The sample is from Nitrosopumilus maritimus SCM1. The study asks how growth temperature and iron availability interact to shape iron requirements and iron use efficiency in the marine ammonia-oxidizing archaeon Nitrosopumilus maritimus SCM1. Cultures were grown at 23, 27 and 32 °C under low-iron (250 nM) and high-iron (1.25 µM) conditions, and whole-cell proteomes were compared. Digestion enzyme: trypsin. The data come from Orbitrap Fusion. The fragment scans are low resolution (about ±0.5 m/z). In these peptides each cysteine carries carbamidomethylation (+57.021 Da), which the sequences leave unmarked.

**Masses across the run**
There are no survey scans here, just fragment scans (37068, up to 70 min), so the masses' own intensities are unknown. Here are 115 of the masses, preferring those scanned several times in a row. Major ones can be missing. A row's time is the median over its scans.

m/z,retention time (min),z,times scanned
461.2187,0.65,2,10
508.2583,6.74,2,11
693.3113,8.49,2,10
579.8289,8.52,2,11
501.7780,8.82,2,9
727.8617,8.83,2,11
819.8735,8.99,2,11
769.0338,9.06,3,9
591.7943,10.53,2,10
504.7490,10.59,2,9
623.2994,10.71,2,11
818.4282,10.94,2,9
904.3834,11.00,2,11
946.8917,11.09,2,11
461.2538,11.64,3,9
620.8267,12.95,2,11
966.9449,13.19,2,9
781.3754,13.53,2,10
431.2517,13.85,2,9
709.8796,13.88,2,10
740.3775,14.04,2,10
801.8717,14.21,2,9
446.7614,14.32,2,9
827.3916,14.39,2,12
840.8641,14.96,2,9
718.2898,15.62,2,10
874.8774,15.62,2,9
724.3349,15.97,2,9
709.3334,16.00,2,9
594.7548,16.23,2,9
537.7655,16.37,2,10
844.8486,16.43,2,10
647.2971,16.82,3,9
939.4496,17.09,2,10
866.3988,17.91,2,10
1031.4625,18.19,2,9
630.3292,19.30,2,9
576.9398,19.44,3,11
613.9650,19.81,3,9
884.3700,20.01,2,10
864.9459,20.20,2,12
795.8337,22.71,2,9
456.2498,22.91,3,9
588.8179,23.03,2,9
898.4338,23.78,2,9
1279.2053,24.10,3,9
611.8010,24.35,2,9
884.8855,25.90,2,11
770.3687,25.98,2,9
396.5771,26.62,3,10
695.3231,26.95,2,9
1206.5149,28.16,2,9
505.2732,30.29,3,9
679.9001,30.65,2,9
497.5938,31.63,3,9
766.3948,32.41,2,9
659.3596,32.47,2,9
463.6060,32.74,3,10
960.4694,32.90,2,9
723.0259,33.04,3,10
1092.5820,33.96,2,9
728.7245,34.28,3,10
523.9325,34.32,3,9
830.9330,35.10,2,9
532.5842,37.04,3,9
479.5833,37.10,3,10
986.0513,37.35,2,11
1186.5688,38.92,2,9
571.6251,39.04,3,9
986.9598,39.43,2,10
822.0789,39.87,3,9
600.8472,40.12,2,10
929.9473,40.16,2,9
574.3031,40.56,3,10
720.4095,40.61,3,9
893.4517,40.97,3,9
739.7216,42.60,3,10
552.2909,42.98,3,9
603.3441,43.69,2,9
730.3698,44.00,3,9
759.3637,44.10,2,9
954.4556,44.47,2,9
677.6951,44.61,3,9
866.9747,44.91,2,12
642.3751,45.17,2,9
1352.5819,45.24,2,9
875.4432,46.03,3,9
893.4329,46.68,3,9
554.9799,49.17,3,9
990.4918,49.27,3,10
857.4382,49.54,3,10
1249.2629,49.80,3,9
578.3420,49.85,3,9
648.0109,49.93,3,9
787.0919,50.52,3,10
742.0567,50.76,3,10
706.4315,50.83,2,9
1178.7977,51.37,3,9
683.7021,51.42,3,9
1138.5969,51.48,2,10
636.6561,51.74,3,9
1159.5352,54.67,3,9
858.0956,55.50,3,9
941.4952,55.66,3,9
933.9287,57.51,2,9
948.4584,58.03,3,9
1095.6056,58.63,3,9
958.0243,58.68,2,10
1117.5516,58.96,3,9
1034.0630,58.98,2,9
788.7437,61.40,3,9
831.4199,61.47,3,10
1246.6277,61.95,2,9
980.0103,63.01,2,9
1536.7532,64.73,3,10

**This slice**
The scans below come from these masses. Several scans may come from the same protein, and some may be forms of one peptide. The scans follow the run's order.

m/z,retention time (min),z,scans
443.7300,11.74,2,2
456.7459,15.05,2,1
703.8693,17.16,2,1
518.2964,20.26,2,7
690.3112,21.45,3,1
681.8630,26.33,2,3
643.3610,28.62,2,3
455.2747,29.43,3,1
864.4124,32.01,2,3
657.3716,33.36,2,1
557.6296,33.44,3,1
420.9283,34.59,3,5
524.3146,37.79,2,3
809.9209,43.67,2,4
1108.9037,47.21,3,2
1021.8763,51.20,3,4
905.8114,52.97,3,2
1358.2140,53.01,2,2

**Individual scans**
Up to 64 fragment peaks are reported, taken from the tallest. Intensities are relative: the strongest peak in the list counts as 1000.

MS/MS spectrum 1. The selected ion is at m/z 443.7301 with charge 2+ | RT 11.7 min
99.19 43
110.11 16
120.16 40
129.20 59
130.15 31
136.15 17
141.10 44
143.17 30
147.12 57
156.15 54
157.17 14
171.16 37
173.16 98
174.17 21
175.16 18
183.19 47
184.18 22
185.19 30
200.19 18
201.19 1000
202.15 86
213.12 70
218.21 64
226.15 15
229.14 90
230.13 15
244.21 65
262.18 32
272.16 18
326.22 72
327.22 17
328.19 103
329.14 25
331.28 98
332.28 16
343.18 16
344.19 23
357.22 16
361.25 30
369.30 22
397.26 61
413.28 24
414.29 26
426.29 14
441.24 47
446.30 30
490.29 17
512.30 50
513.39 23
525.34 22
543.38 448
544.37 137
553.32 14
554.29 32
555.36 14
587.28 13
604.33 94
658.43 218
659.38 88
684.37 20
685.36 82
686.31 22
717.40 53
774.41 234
First choice: DIDPDLAK
Est. probability: 99%
From: 2-alkenal reductase (Nmar_0594, A9A361)
Annotated peaks: 129.20 y1-H2O, 147.12 y1, 201.19 a2, 218.21 y2, 229.14 b2, 326.22 b3-H2O, 331.28 y3, 344.19 b3, 413.28 a4, 441.24 b4, 446.30 y4, 525.34 y5-H2O, 543.38 y5, 544.37 y5 isotope, 658.43 y6, 659.38 y6 isotope

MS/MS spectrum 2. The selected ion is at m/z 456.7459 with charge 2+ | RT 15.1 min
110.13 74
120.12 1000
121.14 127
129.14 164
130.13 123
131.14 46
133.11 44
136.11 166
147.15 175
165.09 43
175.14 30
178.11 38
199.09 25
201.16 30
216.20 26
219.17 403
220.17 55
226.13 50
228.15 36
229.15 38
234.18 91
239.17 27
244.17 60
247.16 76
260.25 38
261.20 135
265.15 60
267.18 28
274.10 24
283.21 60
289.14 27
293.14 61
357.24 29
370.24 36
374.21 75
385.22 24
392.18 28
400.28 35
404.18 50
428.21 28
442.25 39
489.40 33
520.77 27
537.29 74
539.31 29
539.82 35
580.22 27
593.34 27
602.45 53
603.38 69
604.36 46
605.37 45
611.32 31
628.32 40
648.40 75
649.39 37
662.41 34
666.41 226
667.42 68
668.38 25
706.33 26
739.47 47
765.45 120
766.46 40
First choice: FVEYLNK
Est. probability: 99%
From: RNA-binding protein (Nmar_1382, A9A2N9)
Annotated peaks: 129.14 y1-H2O, 136.11 imm. Y, 147.15 y1, 219.17 a2, 229.15 b2-H2O, 244.17 y2-NH3, 247.16 b2, 261.20 y2, 357.24 y3-NH3, 537.29 y4, 539.31 b4, 648.40 y5-H2O, 666.41 y5, 667.42 y5 isotope, 765.45 y6

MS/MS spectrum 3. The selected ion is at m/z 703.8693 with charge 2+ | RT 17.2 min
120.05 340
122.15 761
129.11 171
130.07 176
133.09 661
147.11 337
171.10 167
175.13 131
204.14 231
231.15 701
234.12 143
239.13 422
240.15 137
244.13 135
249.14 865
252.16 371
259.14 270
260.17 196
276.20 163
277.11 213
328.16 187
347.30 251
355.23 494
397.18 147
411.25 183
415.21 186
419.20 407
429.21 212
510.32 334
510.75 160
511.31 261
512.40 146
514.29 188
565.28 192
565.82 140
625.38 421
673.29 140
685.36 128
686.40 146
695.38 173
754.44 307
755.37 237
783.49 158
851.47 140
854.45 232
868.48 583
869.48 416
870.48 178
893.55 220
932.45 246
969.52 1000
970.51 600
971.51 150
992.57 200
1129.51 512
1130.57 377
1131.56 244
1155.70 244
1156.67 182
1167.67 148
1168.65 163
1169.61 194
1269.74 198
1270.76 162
First choice: HNYVSITTSSLGK
Est. probability: 90%
From: Riboflavin kinase (Nmar_1301, A9A2F8)
Annotated peaks: 129.11 y1-H2O, 130.07 y1-NH3, 147.11 y1, 204.14 y2, 234.12 b2-H2O, 252.16 b2, 347.30 y7++, 397.18 b3-H2O, 415.21 b3, 514.29 b4, 893.55 y9, 992.57 y10, 1155.70 y11, 1156.67 y11 isotope, 1269.74 y12, 1270.76 y12 isotope

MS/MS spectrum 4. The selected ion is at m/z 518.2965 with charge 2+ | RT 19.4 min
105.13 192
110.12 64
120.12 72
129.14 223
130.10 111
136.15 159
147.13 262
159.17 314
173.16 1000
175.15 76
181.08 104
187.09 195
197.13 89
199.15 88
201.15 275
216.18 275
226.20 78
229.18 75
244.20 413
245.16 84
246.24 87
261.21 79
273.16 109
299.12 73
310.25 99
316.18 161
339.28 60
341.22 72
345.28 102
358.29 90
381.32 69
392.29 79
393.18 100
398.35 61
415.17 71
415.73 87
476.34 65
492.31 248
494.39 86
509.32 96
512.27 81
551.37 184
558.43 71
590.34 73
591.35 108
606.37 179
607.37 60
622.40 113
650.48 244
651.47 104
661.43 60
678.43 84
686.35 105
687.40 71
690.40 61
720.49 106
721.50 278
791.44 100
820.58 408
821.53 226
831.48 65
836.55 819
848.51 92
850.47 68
First choice: SQGIVGIAYK
Est. probability: 99%
From: MscS Mechanosensitive ion channel (Nmar_0971, A9A2F6)
Annotated peaks: 129.14 y1-H2O, 136.15 imm. Y, 147.13 y1, 199.15 b2-NH3, 216.18 b2, 273.16 b3, 310.25 y2, 358.29 a4, 381.32 y3, 476.34 y4-H2O, 494.39 y4, 509.32 prec-H2O++, 551.37 y5, 650.48 y6, 651.47 y6 isotope, 820.58 y8, 821.53 y8 isotope

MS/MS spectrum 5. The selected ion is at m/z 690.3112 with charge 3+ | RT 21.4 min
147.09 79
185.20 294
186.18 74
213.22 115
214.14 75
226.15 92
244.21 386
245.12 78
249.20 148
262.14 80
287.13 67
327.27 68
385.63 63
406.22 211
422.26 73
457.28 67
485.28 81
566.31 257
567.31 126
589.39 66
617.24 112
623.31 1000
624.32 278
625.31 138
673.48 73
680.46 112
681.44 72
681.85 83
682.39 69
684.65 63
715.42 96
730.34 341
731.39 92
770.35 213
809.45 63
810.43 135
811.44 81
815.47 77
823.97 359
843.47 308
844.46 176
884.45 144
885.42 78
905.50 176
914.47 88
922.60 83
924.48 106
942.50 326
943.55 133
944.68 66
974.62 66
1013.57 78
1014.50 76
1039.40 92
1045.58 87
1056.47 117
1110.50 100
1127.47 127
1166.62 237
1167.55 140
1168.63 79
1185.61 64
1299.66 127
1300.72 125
First choice: YDNSHILVAGDNFGCGSSR
Est. probability: 99%
From: 3-isopropylmalate dehydratase (Nmar_0423, A9A5C0)
Annotated peaks: 244.21 y2-H2O, 262.14 y2, 385.63 y7++, 406.22 y4, 422.26 b7++, 566.31 y5, 567.31 y5 isotope, 617.24 b5, 623.31 y6, 624.32 y6 isotope, 684.65 prec-H2O+++, 730.34 b6, 731.39 b6 isotope, 770.35 y7, 815.47 a7, 843.47 b7, 844.46 b7 isotope, 884.45 y8, 885.42 y8 isotope, 924.48 b8-H2O, 942.50 b8, 943.55 b8 isotope, 1013.57 b9, 1039.40 y10-NH3, 1056.47 y10, 1110.50 y11-NH3, 1127.47 y11, 1185.61 b11, 1299.66 b12, 1300.72 b12 isotope

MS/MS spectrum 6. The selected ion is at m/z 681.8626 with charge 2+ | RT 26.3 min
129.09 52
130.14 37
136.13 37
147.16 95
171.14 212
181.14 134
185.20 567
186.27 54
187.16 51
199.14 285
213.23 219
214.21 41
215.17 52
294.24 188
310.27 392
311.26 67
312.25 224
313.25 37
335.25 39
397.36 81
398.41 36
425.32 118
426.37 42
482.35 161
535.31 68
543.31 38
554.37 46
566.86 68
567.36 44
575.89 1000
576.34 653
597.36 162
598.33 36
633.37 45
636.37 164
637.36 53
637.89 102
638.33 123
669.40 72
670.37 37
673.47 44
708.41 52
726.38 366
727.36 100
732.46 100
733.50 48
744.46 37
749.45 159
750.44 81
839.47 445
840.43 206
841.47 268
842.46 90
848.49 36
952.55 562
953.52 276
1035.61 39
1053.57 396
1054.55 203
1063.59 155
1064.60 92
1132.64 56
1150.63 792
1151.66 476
First choice: IVPTLIEDGDYK
Est. probability: 99%
From: 2-alkenal reductase (Nmar_0594, A9A361)
Annotated peaks: 129.09 y1-H2O, 136.13 imm. Y, 147.16 y1, 185.20 a2, 213.23 b2, 310.27 y2 or b3, 425.32 y3, 426.37 y3 isotope, 482.35 y4, 566.86 y10-H2O++, 575.89 y10++, 597.36 y5, 598.33 y5 isotope, 708.41 y6-H2O, 726.38 y6, 727.36 y6 isotope, 839.47 y7, 840.43 y7 isotope, 952.55 y8, 953.52 y8 isotope, 1053.57 y9, 1054.55 y9 isotope, 1132.64 y10-H2O, 1150.63 y10, 1151.66 y10 isotope

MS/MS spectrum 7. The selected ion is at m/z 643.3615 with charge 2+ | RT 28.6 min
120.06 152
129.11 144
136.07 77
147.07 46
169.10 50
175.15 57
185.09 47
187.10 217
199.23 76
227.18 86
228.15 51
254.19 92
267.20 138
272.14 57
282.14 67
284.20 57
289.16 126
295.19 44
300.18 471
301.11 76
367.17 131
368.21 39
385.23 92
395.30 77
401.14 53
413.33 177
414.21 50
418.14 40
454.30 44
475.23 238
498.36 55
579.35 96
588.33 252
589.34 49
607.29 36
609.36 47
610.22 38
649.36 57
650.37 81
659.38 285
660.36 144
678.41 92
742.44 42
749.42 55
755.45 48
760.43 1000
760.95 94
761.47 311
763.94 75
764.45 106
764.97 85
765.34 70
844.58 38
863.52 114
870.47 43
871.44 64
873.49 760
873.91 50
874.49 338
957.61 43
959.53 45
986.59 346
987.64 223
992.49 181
First choice: EGIIITAIGENR
Est. probability: 99%
From: RNA-binding protein (Nmar_1382, A9A2N9)
Annotated peaks: 169.10 b2-H2O, 175.15 y1, 187.10 b2, 282.14 b3-H2O, 289.16 y2, 300.18 b3, 385.23 a4, 395.30 b4-H2O, 401.14 y3-NH3, 413.33 b4, 414.21 b4 isotope, 418.14 y3, 475.23 y4, 498.36 a5, 588.33 y5, 589.34 y5 isotope, 609.36 b6-H2O, 659.38 y6, 660.36 y6 isotope, 742.44 y7-H2O, 760.43 y7, 873.49 y8, 986.59 y9, 987.64 y9 isotope

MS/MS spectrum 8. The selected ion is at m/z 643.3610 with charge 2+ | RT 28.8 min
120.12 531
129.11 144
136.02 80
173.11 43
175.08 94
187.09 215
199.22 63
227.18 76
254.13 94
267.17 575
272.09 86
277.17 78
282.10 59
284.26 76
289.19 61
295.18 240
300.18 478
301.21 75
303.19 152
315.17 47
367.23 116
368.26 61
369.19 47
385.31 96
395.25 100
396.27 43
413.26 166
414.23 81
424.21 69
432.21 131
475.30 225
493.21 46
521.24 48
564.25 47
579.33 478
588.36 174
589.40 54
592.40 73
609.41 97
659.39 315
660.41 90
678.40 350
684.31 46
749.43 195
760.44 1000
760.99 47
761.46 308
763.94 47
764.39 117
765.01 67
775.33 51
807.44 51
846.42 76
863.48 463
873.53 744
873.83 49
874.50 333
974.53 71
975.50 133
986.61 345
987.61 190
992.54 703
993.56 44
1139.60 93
Same precursor as scan 7 and at about the same time. Recurring here: that scan's y1, y2, y4, y5, y6, y7, y8 and y9.
First choice: EGIIITAIGENR
Est. probability: 99%
From: RNA-binding protein (Nmar_1382, A9A2N9)
Annotated peaks: 175.08 y1, 187.09 b2, 272.09 y2-NH3 or a3, 282.10 b3-H2O, 289.19 y2, 300.18 b3, 385.31 a4, 395.25 b4-H2O, 413.26 b4, 475.30 y4, 579.33 y11++, 588.36 y5, 589.40 y5 isotope, 609.41 b6-H2O, 659.39 y6, 660.41 y6 isotope, 760.44 y7, 873.53 y8, 986.61 y9, 987.61 y9 isotope, 1139.60 y11-NH3

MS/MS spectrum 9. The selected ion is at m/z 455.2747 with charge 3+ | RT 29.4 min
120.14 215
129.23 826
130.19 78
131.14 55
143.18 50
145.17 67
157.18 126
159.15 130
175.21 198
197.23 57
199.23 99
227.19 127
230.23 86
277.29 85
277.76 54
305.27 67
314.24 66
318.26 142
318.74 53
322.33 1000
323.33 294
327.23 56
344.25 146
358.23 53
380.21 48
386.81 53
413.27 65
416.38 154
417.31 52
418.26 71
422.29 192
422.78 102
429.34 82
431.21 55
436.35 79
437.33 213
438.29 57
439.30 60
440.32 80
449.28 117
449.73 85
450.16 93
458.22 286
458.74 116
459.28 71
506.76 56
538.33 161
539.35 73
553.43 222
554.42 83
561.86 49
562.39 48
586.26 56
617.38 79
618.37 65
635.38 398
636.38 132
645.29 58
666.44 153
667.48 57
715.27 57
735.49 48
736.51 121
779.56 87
First choice: KIDDILIHLQR
Est. probability: 90%
From: 2-alkenal reductase (Nmar_0594, A9A361)
Annotated peaks: 157.18 y1-H2O, 175.21 y1, 277.29 y4++, 416.38 y3, 417.31 y3 isotope, 449.73 prec-H2O+++, 553.43 y4, 554.42 y4 isotope, 561.86 y9++, 666.44 y5, 667.48 y5 isotope, 779.56 y6

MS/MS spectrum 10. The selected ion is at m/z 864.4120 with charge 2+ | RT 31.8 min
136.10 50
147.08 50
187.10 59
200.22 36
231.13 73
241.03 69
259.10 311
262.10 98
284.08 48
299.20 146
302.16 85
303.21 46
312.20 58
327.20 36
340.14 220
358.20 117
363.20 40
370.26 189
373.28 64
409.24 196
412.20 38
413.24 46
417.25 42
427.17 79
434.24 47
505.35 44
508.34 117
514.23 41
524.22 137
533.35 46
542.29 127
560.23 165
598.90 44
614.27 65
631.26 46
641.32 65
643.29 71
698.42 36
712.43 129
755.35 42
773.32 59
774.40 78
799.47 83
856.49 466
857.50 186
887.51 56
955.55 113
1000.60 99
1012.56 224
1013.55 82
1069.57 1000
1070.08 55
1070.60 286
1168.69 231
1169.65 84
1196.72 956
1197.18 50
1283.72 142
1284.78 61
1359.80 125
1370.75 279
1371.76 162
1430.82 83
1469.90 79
First choice: EEVSDVGGVGSGFVFDK
Est. probability: 99%
From: 2-alkenal reductase (Nmar_0594, A9A361)
Annotated peaks: 147.08 y1, 231.13 a2, 241.03 b2-H2O, 259.10 b2, 262.10 y2, 340.14 b3-H2O, 358.20 b3, 409.24 y3, 417.25 a4, 427.17 b4-H2O, 508.34 y4, 542.29 b5-H2O, 560.23 b5, 631.26 a6, 641.32 b6-H2O, 698.42 b7-H2O, 712.43 y6, 755.35 b8-H2O, 773.32 b8, 799.47 y7, 856.49 y8, 857.50 y8 isotope, 955.55 y9, 1012.56 y10, 1013.55 y10 isotope, 1069.57 y11, 1168.69 y12, 1169.65 y12 isotope, 1283.72 y13, 1284.78 y13 isotope, 1370.75 y14, 1371.76 y14 isotope, 1469.90 y15

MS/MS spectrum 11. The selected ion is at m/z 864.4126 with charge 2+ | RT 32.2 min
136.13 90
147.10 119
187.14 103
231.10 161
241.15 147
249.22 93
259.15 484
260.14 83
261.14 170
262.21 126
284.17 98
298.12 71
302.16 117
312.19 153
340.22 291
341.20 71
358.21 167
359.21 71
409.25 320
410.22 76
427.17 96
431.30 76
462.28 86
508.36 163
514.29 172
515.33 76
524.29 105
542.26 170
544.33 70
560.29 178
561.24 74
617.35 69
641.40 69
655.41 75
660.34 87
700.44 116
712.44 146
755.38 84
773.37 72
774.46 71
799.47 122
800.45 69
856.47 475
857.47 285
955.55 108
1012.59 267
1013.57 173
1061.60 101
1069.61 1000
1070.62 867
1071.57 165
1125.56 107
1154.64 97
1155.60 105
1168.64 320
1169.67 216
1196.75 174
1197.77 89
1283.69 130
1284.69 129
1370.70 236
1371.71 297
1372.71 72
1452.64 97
Same precursor as scan 10 and at about the same time. The peaks in common include scan 10's y7, y8, y9, y10, y11, y12, y13 and y14.
First choice: EEVSDVGGVGSGFVFDK
Est. probability: 99%
From: 2-alkenal reductase (Nmar_0594, A9A361)
Annotated peaks: 147.10 y1, 231.10 a2, 241.15 b2-H2O, 259.15 b2, 262.21 y2, 340.22 b3-H2O, 358.21 b3, 409.25 y3, 410.22 y3 isotope, 427.17 b4-H2O, 508.36 y4, 542.26 b5-H2O, 560.29 b5, 561.24 b5 isotope, 641.40 b6-H2O, 655.41 y5, 712.44 y6, 755.38 b8-H2O, 773.37 b8, 799.47 y7, 800.45 y7 isotope, 856.47 y8, 857.47 y8 isotope, 955.55 y9, 1012.59 y10, 1013.57 y10 isotope, 1069.61 y11, 1168.64 y12, 1169.67 y12 isotope, 1283.69 y13, 1284.69 y13 isotope, 1370.70 y14

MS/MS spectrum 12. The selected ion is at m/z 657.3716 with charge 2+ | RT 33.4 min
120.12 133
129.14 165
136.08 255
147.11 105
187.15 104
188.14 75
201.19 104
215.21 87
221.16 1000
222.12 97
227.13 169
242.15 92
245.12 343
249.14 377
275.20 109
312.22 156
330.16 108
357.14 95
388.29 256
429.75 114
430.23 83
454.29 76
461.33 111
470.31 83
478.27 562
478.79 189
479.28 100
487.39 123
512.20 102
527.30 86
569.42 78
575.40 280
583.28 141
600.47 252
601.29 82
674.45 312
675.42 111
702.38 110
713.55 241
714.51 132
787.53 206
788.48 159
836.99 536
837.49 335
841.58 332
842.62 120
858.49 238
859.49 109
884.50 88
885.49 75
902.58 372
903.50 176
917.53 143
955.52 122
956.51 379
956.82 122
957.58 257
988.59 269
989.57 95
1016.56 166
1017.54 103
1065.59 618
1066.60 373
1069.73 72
First choice: EDIDGAILVLQK
Est. probability: 99%
From: MscS Mechanosensitive ion channel (Nmar_0971, A9A2F6)
Annotated peaks: 129.14 y1-H2O, 147.11 y1, 227.13 b2-H2O, 245.12 b2, 275.20 y2, 330.16 a3, 388.29 y3, 470.31 y4-NH3, 478.79 y9++, 487.39 y4, 512.20 b5-H2O, 583.28 b6-H2O, 600.47 y5, 713.55 y6, 714.51 y6 isotope, 841.58 y8, 842.62 y8 isotope, 956.51 y9, 1069.73 y10

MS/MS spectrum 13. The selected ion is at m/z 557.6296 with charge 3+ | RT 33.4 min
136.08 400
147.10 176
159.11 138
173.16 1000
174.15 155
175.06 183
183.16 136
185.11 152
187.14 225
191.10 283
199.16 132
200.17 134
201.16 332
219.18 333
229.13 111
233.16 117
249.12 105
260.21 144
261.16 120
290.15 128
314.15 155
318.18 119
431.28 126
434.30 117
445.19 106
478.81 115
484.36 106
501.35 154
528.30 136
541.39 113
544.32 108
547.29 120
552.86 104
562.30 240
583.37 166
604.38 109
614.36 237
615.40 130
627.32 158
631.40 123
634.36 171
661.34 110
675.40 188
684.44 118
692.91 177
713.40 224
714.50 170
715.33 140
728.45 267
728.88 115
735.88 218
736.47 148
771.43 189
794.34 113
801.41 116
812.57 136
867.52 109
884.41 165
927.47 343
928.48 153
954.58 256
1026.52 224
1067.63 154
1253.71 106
First choice: TTDISIILQERPNGN
Est. probability: 90%
From: 2-alkenal reductase (Nmar_0594, A9A361)
Annotated peaks: 173.16 y2-NH3, 175.06 a2, 185.11 b2-H2O, 290.15 a3, 318.18 b3, 431.28 b4, 631.40 b6, 675.40 b12-H2O++, 684.44 b12++, 927.47 y8, 928.48 y8 isotope

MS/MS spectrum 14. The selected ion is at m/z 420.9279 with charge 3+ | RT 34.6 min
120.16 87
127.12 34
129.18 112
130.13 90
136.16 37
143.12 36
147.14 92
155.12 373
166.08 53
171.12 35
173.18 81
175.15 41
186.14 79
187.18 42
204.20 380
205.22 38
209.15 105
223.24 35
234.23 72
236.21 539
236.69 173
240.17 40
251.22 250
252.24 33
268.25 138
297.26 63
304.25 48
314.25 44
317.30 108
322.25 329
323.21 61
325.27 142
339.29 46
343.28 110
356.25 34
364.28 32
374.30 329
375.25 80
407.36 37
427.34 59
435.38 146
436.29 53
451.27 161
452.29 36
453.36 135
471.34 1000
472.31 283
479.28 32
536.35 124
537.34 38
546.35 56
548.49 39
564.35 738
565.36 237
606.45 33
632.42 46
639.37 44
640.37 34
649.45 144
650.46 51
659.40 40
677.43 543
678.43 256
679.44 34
First choice: IHALELIPGIGK
Est. probability: 99%
From: RNA-binding protein (Nmar_1382, A9A2N9)
Annotated peaks: 129.18 y1-H2O, 147.14 y1, 186.14 y2-H2O, 204.20 y2, 223.24 a2, 236.21 y5++, 251.22 b2, 304.25 b3-H2O, 317.30 y3, 322.25 b3, 339.29 b6++, 356.25 y4-H2O, 374.30 y4, 375.25 y4 isotope, 435.38 b4 or b8-H2O++, 453.36 y5-H2O, 471.34 y5, 472.31 y5 isotope, 536.35 a5, 546.35 b5-H2O, 564.35 b5, 565.36 b5 isotope, 659.40 b6-H2O, 677.43 b6, 678.43 b6 isotope

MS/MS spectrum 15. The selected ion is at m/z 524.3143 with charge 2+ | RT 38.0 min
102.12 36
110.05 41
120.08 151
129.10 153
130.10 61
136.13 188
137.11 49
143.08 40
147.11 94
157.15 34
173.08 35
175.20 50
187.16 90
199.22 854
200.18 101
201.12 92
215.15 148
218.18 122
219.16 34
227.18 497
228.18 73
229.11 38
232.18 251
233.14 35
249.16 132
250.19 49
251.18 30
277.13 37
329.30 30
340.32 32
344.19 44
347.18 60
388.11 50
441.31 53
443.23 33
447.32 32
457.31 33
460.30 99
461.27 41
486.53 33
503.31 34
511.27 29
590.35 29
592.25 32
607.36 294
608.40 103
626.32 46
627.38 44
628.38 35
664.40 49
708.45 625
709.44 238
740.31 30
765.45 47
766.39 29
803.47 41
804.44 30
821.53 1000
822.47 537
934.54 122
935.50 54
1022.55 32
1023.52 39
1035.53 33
First choice: IIITFLDGR
Est. probability: 99%
From: 2-alkenal reductase (Nmar_0594, A9A361)
Annotated peaks: 120.08 imm. F, 157.15 y1-H2O, 175.20 y1, 199.22 a2, 215.15 y2-NH3, 227.18 b2, 232.18 y2, 340.32 b3, 347.18 y3, 441.31 b4, 443.23 y4-NH3, 460.30 y4, 461.27 y4 isotope, 590.35 y5-NH3, 607.36 y5, 608.40 y5 isotope, 708.45 y6, 709.44 y6 isotope, 803.47 y7-H2O, 821.53 y7, 822.47 y7 isotope, 934.54 y8, 935.50 y8 isotope

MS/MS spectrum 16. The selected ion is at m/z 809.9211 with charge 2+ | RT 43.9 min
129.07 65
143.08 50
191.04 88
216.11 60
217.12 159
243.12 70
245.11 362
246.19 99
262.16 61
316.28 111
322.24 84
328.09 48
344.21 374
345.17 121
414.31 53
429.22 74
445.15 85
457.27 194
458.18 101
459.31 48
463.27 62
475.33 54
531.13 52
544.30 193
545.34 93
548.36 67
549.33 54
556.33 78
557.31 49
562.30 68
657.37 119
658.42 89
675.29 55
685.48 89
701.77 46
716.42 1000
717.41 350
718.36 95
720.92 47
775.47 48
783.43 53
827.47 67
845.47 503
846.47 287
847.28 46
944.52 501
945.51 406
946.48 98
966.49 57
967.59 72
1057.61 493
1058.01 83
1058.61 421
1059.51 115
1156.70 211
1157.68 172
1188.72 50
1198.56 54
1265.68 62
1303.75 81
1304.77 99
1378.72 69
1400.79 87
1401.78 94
First choice: SMPFVLVEPAPEFR
Est. probability: 99%
From: MscS Mechanosensitive ion channel (Nmar_0971, A9A2F6)
Annotated peaks: 191.04 a2, 316.28 b3, 322.24 y2, 414.31 y7-H2O++, 445.15 b4-H2O, 463.27 b4, 544.30 b5-H2O, 545.34 b5-H2O isotope, 548.36 y4, 562.30 b5, 657.37 b6-H2O, 675.29 b6, 716.42 y6, 717.41 y6 isotope, 827.47 y7-H2O, 845.47 y7, 846.47 y7 isotope, 944.52 y8, 1057.61 y9, 1156.70 y10, 1157.68 y10 isotope, 1303.75 y11, 1400.79 y12, 1401.78 y12 isotope

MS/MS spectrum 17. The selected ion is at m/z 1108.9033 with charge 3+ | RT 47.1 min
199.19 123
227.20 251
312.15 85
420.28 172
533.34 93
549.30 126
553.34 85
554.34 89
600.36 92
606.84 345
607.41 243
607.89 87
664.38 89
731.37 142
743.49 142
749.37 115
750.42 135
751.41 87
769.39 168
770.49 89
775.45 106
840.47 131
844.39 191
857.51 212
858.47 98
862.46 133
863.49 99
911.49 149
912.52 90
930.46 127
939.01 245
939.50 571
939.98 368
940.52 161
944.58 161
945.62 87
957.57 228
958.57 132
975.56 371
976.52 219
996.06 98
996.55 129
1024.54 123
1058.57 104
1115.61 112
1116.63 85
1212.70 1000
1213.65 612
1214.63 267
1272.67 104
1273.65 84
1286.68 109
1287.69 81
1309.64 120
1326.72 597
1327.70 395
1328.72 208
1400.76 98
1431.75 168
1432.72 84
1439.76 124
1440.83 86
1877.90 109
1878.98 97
First choice: LLPSGSGYSIPDVIQTDAAINPGNSGGPLLNMR
Est. probability: 90%
From: 2-alkenal reductase (Nmar_0594, A9A361)
Annotated peaks: 199.19 a2, 227.20 b2, 420.28 y3, 533.34 y4, 606.84 y12++, 743.49 y6, 775.45 b8, 844.39 b9-H2O, 857.51 y8, 858.47 y8 isotope, 862.46 b9, 944.58 y9, 945.62 y9 isotope, 957.57 b10-H2O, 958.57 b10-H2O isotope, 975.56 b10, 976.52 b10 isotope, 1058.57 y10, 1115.61 y11, 1116.63 y11 isotope, 1212.70 y12, 1213.65 y12 isotope, 1286.68 b13, 1287.69 b13 isotope, 1309.64 y13-NH3, 1326.72 y13, 1327.70 y13 isotope, 1439.76 y14, 1440.83 y14 isotope

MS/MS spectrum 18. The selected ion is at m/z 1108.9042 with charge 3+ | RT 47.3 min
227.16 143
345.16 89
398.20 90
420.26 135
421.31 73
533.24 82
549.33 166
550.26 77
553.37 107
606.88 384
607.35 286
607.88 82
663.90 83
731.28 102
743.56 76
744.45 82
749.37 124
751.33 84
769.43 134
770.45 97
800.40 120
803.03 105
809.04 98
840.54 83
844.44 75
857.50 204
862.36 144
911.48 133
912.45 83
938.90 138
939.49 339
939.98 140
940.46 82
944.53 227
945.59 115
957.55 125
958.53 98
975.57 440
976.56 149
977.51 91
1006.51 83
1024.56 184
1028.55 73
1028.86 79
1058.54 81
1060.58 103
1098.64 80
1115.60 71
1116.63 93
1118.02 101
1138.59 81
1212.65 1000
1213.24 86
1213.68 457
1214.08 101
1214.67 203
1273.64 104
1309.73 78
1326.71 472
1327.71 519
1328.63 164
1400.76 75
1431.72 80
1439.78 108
Same precursor as scan 17 and at about the same time. Recurring here: that scan's y8, y9, y10, y11, y12, y12++, y13 and y14.
First choice: LLPSGSGYSIPDVIQTDAAINPGNSGGPLLNMR
Est. probability: 90%
From: 2-alkenal reductase (Nmar_0594, A9A361)
Annotated peaks: 227.16 b2, 420.26 y3, 533.24 y4, 606.88 y12++, 663.90 y13++, 743.56 y6, 800.40 y7, 844.44 b9-H2O, 857.50 y8, 862.36 b9, 944.53 y9, 945.59 y9 isotope, 957.55 b10-H2O, 975.57 b10, 976.56 b10 isotope, 1058.54 y10, 1060.58 y21-H2O++, 1098.64 y11-NH3, 1115.60 y11, 1212.65 y12, 1309.73 y13-NH3, 1326.71 y13, 1439.78 y14

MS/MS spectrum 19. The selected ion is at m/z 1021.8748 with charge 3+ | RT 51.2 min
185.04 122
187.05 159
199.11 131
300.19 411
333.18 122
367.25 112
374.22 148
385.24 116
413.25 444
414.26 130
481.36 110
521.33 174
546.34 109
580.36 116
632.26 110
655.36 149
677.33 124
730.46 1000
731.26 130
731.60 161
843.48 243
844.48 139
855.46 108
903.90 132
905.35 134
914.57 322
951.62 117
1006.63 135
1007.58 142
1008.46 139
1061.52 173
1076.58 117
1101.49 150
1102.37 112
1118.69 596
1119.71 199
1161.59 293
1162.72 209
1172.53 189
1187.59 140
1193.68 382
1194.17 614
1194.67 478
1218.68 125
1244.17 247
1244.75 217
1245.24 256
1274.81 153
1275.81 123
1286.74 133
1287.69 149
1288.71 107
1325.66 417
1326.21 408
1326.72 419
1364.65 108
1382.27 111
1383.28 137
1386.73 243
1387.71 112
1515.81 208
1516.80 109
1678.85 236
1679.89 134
First choice: GEIVGINTAIQSATGEFTGVGFAIPSQTVAK
Est. probability: 90%
From: 2-alkenal reductase (Nmar_0594, A9A361)
Annotated peaks: 187.05 b2, 300.19 b3, 546.34 y5, 655.36 a7, 730.46 y7, 731.26 y7 isotope, 843.48 y8, 844.48 y8 isotope, 855.46 b9, 905.35 y18++, 914.57 y9, 951.62 b10-NH3, 1061.52 y10, 1118.69 y11, 1119.71 y11 isotope, 1274.81 y13, 1275.81 y13 isotope

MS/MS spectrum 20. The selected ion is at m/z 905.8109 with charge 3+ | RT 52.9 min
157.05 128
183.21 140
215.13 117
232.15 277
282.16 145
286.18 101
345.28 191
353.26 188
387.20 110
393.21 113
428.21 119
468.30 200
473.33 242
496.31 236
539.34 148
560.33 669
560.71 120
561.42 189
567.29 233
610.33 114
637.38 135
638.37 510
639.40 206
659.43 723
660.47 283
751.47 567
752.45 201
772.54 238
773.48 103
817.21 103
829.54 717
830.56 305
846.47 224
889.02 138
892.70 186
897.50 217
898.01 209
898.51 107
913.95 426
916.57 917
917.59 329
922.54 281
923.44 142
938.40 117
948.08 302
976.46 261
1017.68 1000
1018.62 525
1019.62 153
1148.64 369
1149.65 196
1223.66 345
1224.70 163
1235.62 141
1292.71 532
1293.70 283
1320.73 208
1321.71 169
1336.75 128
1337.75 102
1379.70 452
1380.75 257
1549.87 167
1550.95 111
First choice: VGEPIAAIGNPFGLSGSMTSGIVSQLGR
Est. probability: 99%
From: 2-alkenal reductase (Nmar_0594, A9A361)
Annotated peaks: 157.05 b2, 215.13 y2-NH3, 232.15 y2, 286.18 b3, 345.28 y3, 468.30 a5, 473.33 y4, 496.31 b5, 539.34 a6, 560.33 y5, 567.29 b6, 638.37 b7, 639.40 b7 isotope, 659.43 y6, 660.47 y6 isotope, 751.47 b8, 752.45 b8 isotope, 772.54 y7, 773.48 y7 isotope, 829.54 y8, 830.56 y8 isotope, 897.50 y18++, 916.57 y9, 917.59 y9 isotope, 922.54 b10, 923.44 b10 isotope, 1017.68 y10, 1018.62 y10 isotope, 1148.64 y11, 1223.66 b13, 1224.70 b13 isotope, 1235.62 y12, 1292.71 y13, 1293.70 y13 isotope, 1336.75 b14, 1337.75 b14 isotope, 1379.70 y14, 1380.75 y14 isotope, 1549.87 y16, 1550.95 y16 isotope

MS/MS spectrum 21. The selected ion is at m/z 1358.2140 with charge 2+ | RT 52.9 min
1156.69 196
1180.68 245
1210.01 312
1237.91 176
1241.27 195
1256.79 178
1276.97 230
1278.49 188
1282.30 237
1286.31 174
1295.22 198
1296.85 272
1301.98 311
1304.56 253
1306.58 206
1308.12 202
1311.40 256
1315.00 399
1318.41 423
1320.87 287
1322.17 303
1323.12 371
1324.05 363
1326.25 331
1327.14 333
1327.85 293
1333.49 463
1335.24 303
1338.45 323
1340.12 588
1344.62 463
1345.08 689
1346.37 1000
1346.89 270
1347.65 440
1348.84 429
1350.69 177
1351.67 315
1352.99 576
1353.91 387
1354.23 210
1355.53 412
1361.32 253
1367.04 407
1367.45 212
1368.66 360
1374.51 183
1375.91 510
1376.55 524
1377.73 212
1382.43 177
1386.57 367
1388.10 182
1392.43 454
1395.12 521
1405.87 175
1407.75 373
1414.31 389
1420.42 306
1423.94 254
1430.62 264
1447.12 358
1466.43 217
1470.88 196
First choice: VGEPIAAIGNPFGLSGSMTSGIVSQLGR
Est. probability: 55%
Could also be: something else, probability 45%
From: 2-alkenal reductase (Nmar_0594, A9A361), if the peptide is right
Annotated peaks: -

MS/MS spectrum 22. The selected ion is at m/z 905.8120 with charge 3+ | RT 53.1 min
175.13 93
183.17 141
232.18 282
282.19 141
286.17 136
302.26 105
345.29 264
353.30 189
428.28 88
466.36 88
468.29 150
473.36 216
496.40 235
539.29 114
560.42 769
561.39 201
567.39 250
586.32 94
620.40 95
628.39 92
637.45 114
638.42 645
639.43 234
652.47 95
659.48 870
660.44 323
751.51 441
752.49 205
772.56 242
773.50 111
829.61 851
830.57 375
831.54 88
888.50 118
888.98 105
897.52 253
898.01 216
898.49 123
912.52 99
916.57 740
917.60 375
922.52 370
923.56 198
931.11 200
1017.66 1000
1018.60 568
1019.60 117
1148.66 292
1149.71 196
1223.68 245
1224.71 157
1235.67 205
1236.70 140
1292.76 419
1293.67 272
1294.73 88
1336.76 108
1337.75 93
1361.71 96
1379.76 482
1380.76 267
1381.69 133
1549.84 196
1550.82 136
Same precursor as scan 20 and at about the same time. Recurring here: scan 20's y9, y10, y11, y12, y13, y14, y16 and y18++.
First choice: VGEPIAAIGNPFGLSGSMTSGIVSQLGR
Est. probability: 99%
From: 2-alkenal reductase (Nmar_0594, A9A361)
Annotated peaks: 175.13 y1, 232.18 y2, 286.17 b3, 345.29 y3, 473.36 y4, 496.40 b5, 560.42 y5, 561.39 y5 isotope, 567.39 b6, 620.40 b7-H2O, 638.42 b7, 639.43 b7 isotope, 659.48 y6, 660.44 y6 isotope, 751.51 b8, 752.49 b8 isotope, 772.56 y7, 773.50 y7 isotope, 829.61 y8, 830.57 y8 isotope, 888.50 y18-H2O++, 897.52 y18++, 916.57 y9, 917.60 y9 isotope, 922.52 b10, 923.56 b10 isotope, 1017.66 y10, 1018.60 y10 isotope, 1148.66 y11, 1223.68 b13, 1224.71 b13 isotope, 1235.67 y12, 1236.70 y12 isotope, 1292.76 y13, 1293.67 y13 isotope, 1336.76 b14, 1337.75 b14 isotope, 1361.71 y14-H2O, 1379.76 y14, 1380.76 y14 isotope, 1549.84 y16, 1550.82 y16 isotope

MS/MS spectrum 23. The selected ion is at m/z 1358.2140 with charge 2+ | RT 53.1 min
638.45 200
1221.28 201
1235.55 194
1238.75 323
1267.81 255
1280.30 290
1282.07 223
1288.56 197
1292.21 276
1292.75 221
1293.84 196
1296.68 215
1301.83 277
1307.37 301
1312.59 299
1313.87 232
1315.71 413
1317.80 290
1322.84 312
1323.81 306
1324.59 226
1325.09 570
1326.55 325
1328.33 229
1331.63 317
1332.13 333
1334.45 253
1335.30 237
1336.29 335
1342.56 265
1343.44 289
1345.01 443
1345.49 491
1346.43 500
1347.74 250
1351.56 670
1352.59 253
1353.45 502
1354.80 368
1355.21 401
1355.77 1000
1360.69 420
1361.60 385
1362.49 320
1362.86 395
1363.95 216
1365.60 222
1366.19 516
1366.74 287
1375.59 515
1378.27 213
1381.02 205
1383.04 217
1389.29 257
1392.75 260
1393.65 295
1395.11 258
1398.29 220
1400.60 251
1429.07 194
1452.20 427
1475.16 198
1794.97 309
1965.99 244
The same neutral mass as scan 22, in a different charge state and at about the same time. The peaks in common include scan 22's b7, y12 and y13.
First choice: VGEPIAAIGNPFGLSGSMTSGIVSQLGR
Est. probability: 60%
Could also be: something else, probability 40%
From: 2-alkenal reductase (Nmar_0594, A9A361), if the peptide is right
Annotated peaks: 638.45 b7, 1235.55 y12, 1280.30 y26++, 1292.75 y13, 1293.84 y13 isotope

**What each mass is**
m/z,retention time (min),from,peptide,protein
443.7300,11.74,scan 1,DIDPDLAK,2-alkenal reductase (A9A361)
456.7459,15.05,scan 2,FVEYLNK,RNA-binding protein (A9A2N9)
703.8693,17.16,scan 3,HNYVSITTSSLGK,Riboflavin kinase (A9A2F8)
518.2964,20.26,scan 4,SQGIVGIAYK,MscS Mechanosensitive ion channel (A9A2F6)
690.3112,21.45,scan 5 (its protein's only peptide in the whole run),YDNSHILVAGDNFGCGSSR,3-isopropylmalate dehydratase (A9A5C0) (rests on one peptide)
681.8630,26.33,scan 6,IVPTLIEDGDYK,2-alkenal reductase (A9A361)
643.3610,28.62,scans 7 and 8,EGIIITAIGENR,RNA-binding protein (A9A2N9)
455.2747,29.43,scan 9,KIDDILIHLQR,2-alkenal reductase (A9A361)
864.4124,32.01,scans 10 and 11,EEVSDVGGVGSGFVFDK,2-alkenal reductase (A9A361)
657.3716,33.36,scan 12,EDIDGAILVLQK,MscS Mechanosensitive ion channel (A9A2F6)
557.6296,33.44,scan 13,TTDISIILQERPNGN,2-alkenal reductase (A9A361)
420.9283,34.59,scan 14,IHALELIPGIGK,RNA-binding protein (A9A2N9)
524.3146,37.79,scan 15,IIITFLDGR,2-alkenal reductase (A9A361)
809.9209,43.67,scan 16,SMPFVLVEPAPEFR,MscS Mechanosensitive ion channel (A9A2F6)
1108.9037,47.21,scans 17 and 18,LLPSGSGYSIPDVIQTDAAINPGNSGGPLLNMR,2-alkenal reductase (A9A361)
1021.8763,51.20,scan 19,GEIVGINTAIQSATGEFTGVGFAIPSQTVAK,2-alkenal reductase (A9A361)
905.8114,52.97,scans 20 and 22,VGEPIAAIGNPFGLSGSMTSGIVSQLGR,2-alkenal reductase (A9A361)
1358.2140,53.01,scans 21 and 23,VGEPIAAIGNPFGLSGSMTSGIVSQLGR (uncertain),"2-alkenal reductase (A9A361), if the peptide is right"

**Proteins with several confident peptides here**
- Scans 1, 6, 9, 10, 11, 13, 15, 17, 18, 19, 20 and 22: 9 peptides of 2-alkenal reductase (Nmar_0594, A9A361). These scans cover residues 79-95, 112-120, 160-263, 273-280, 337-347 and 365-379 of its 379 residues. Scans 21 and 23 may belong here too.
- Scans 2, 7, 8 and 14: 3 peptides of RNA-binding protein (Nmar_1382, A9A2N9). These scans cover residues 33-44, 109-115 and 123-134 of its 188 residues.
- Scans 4, 12 and 16: 3 peptides of MscS Mechanosensitive ion channel (Nmar_0971, A9A2F6). These scans cover residues 177-198 and 203-216 of its 272 residues.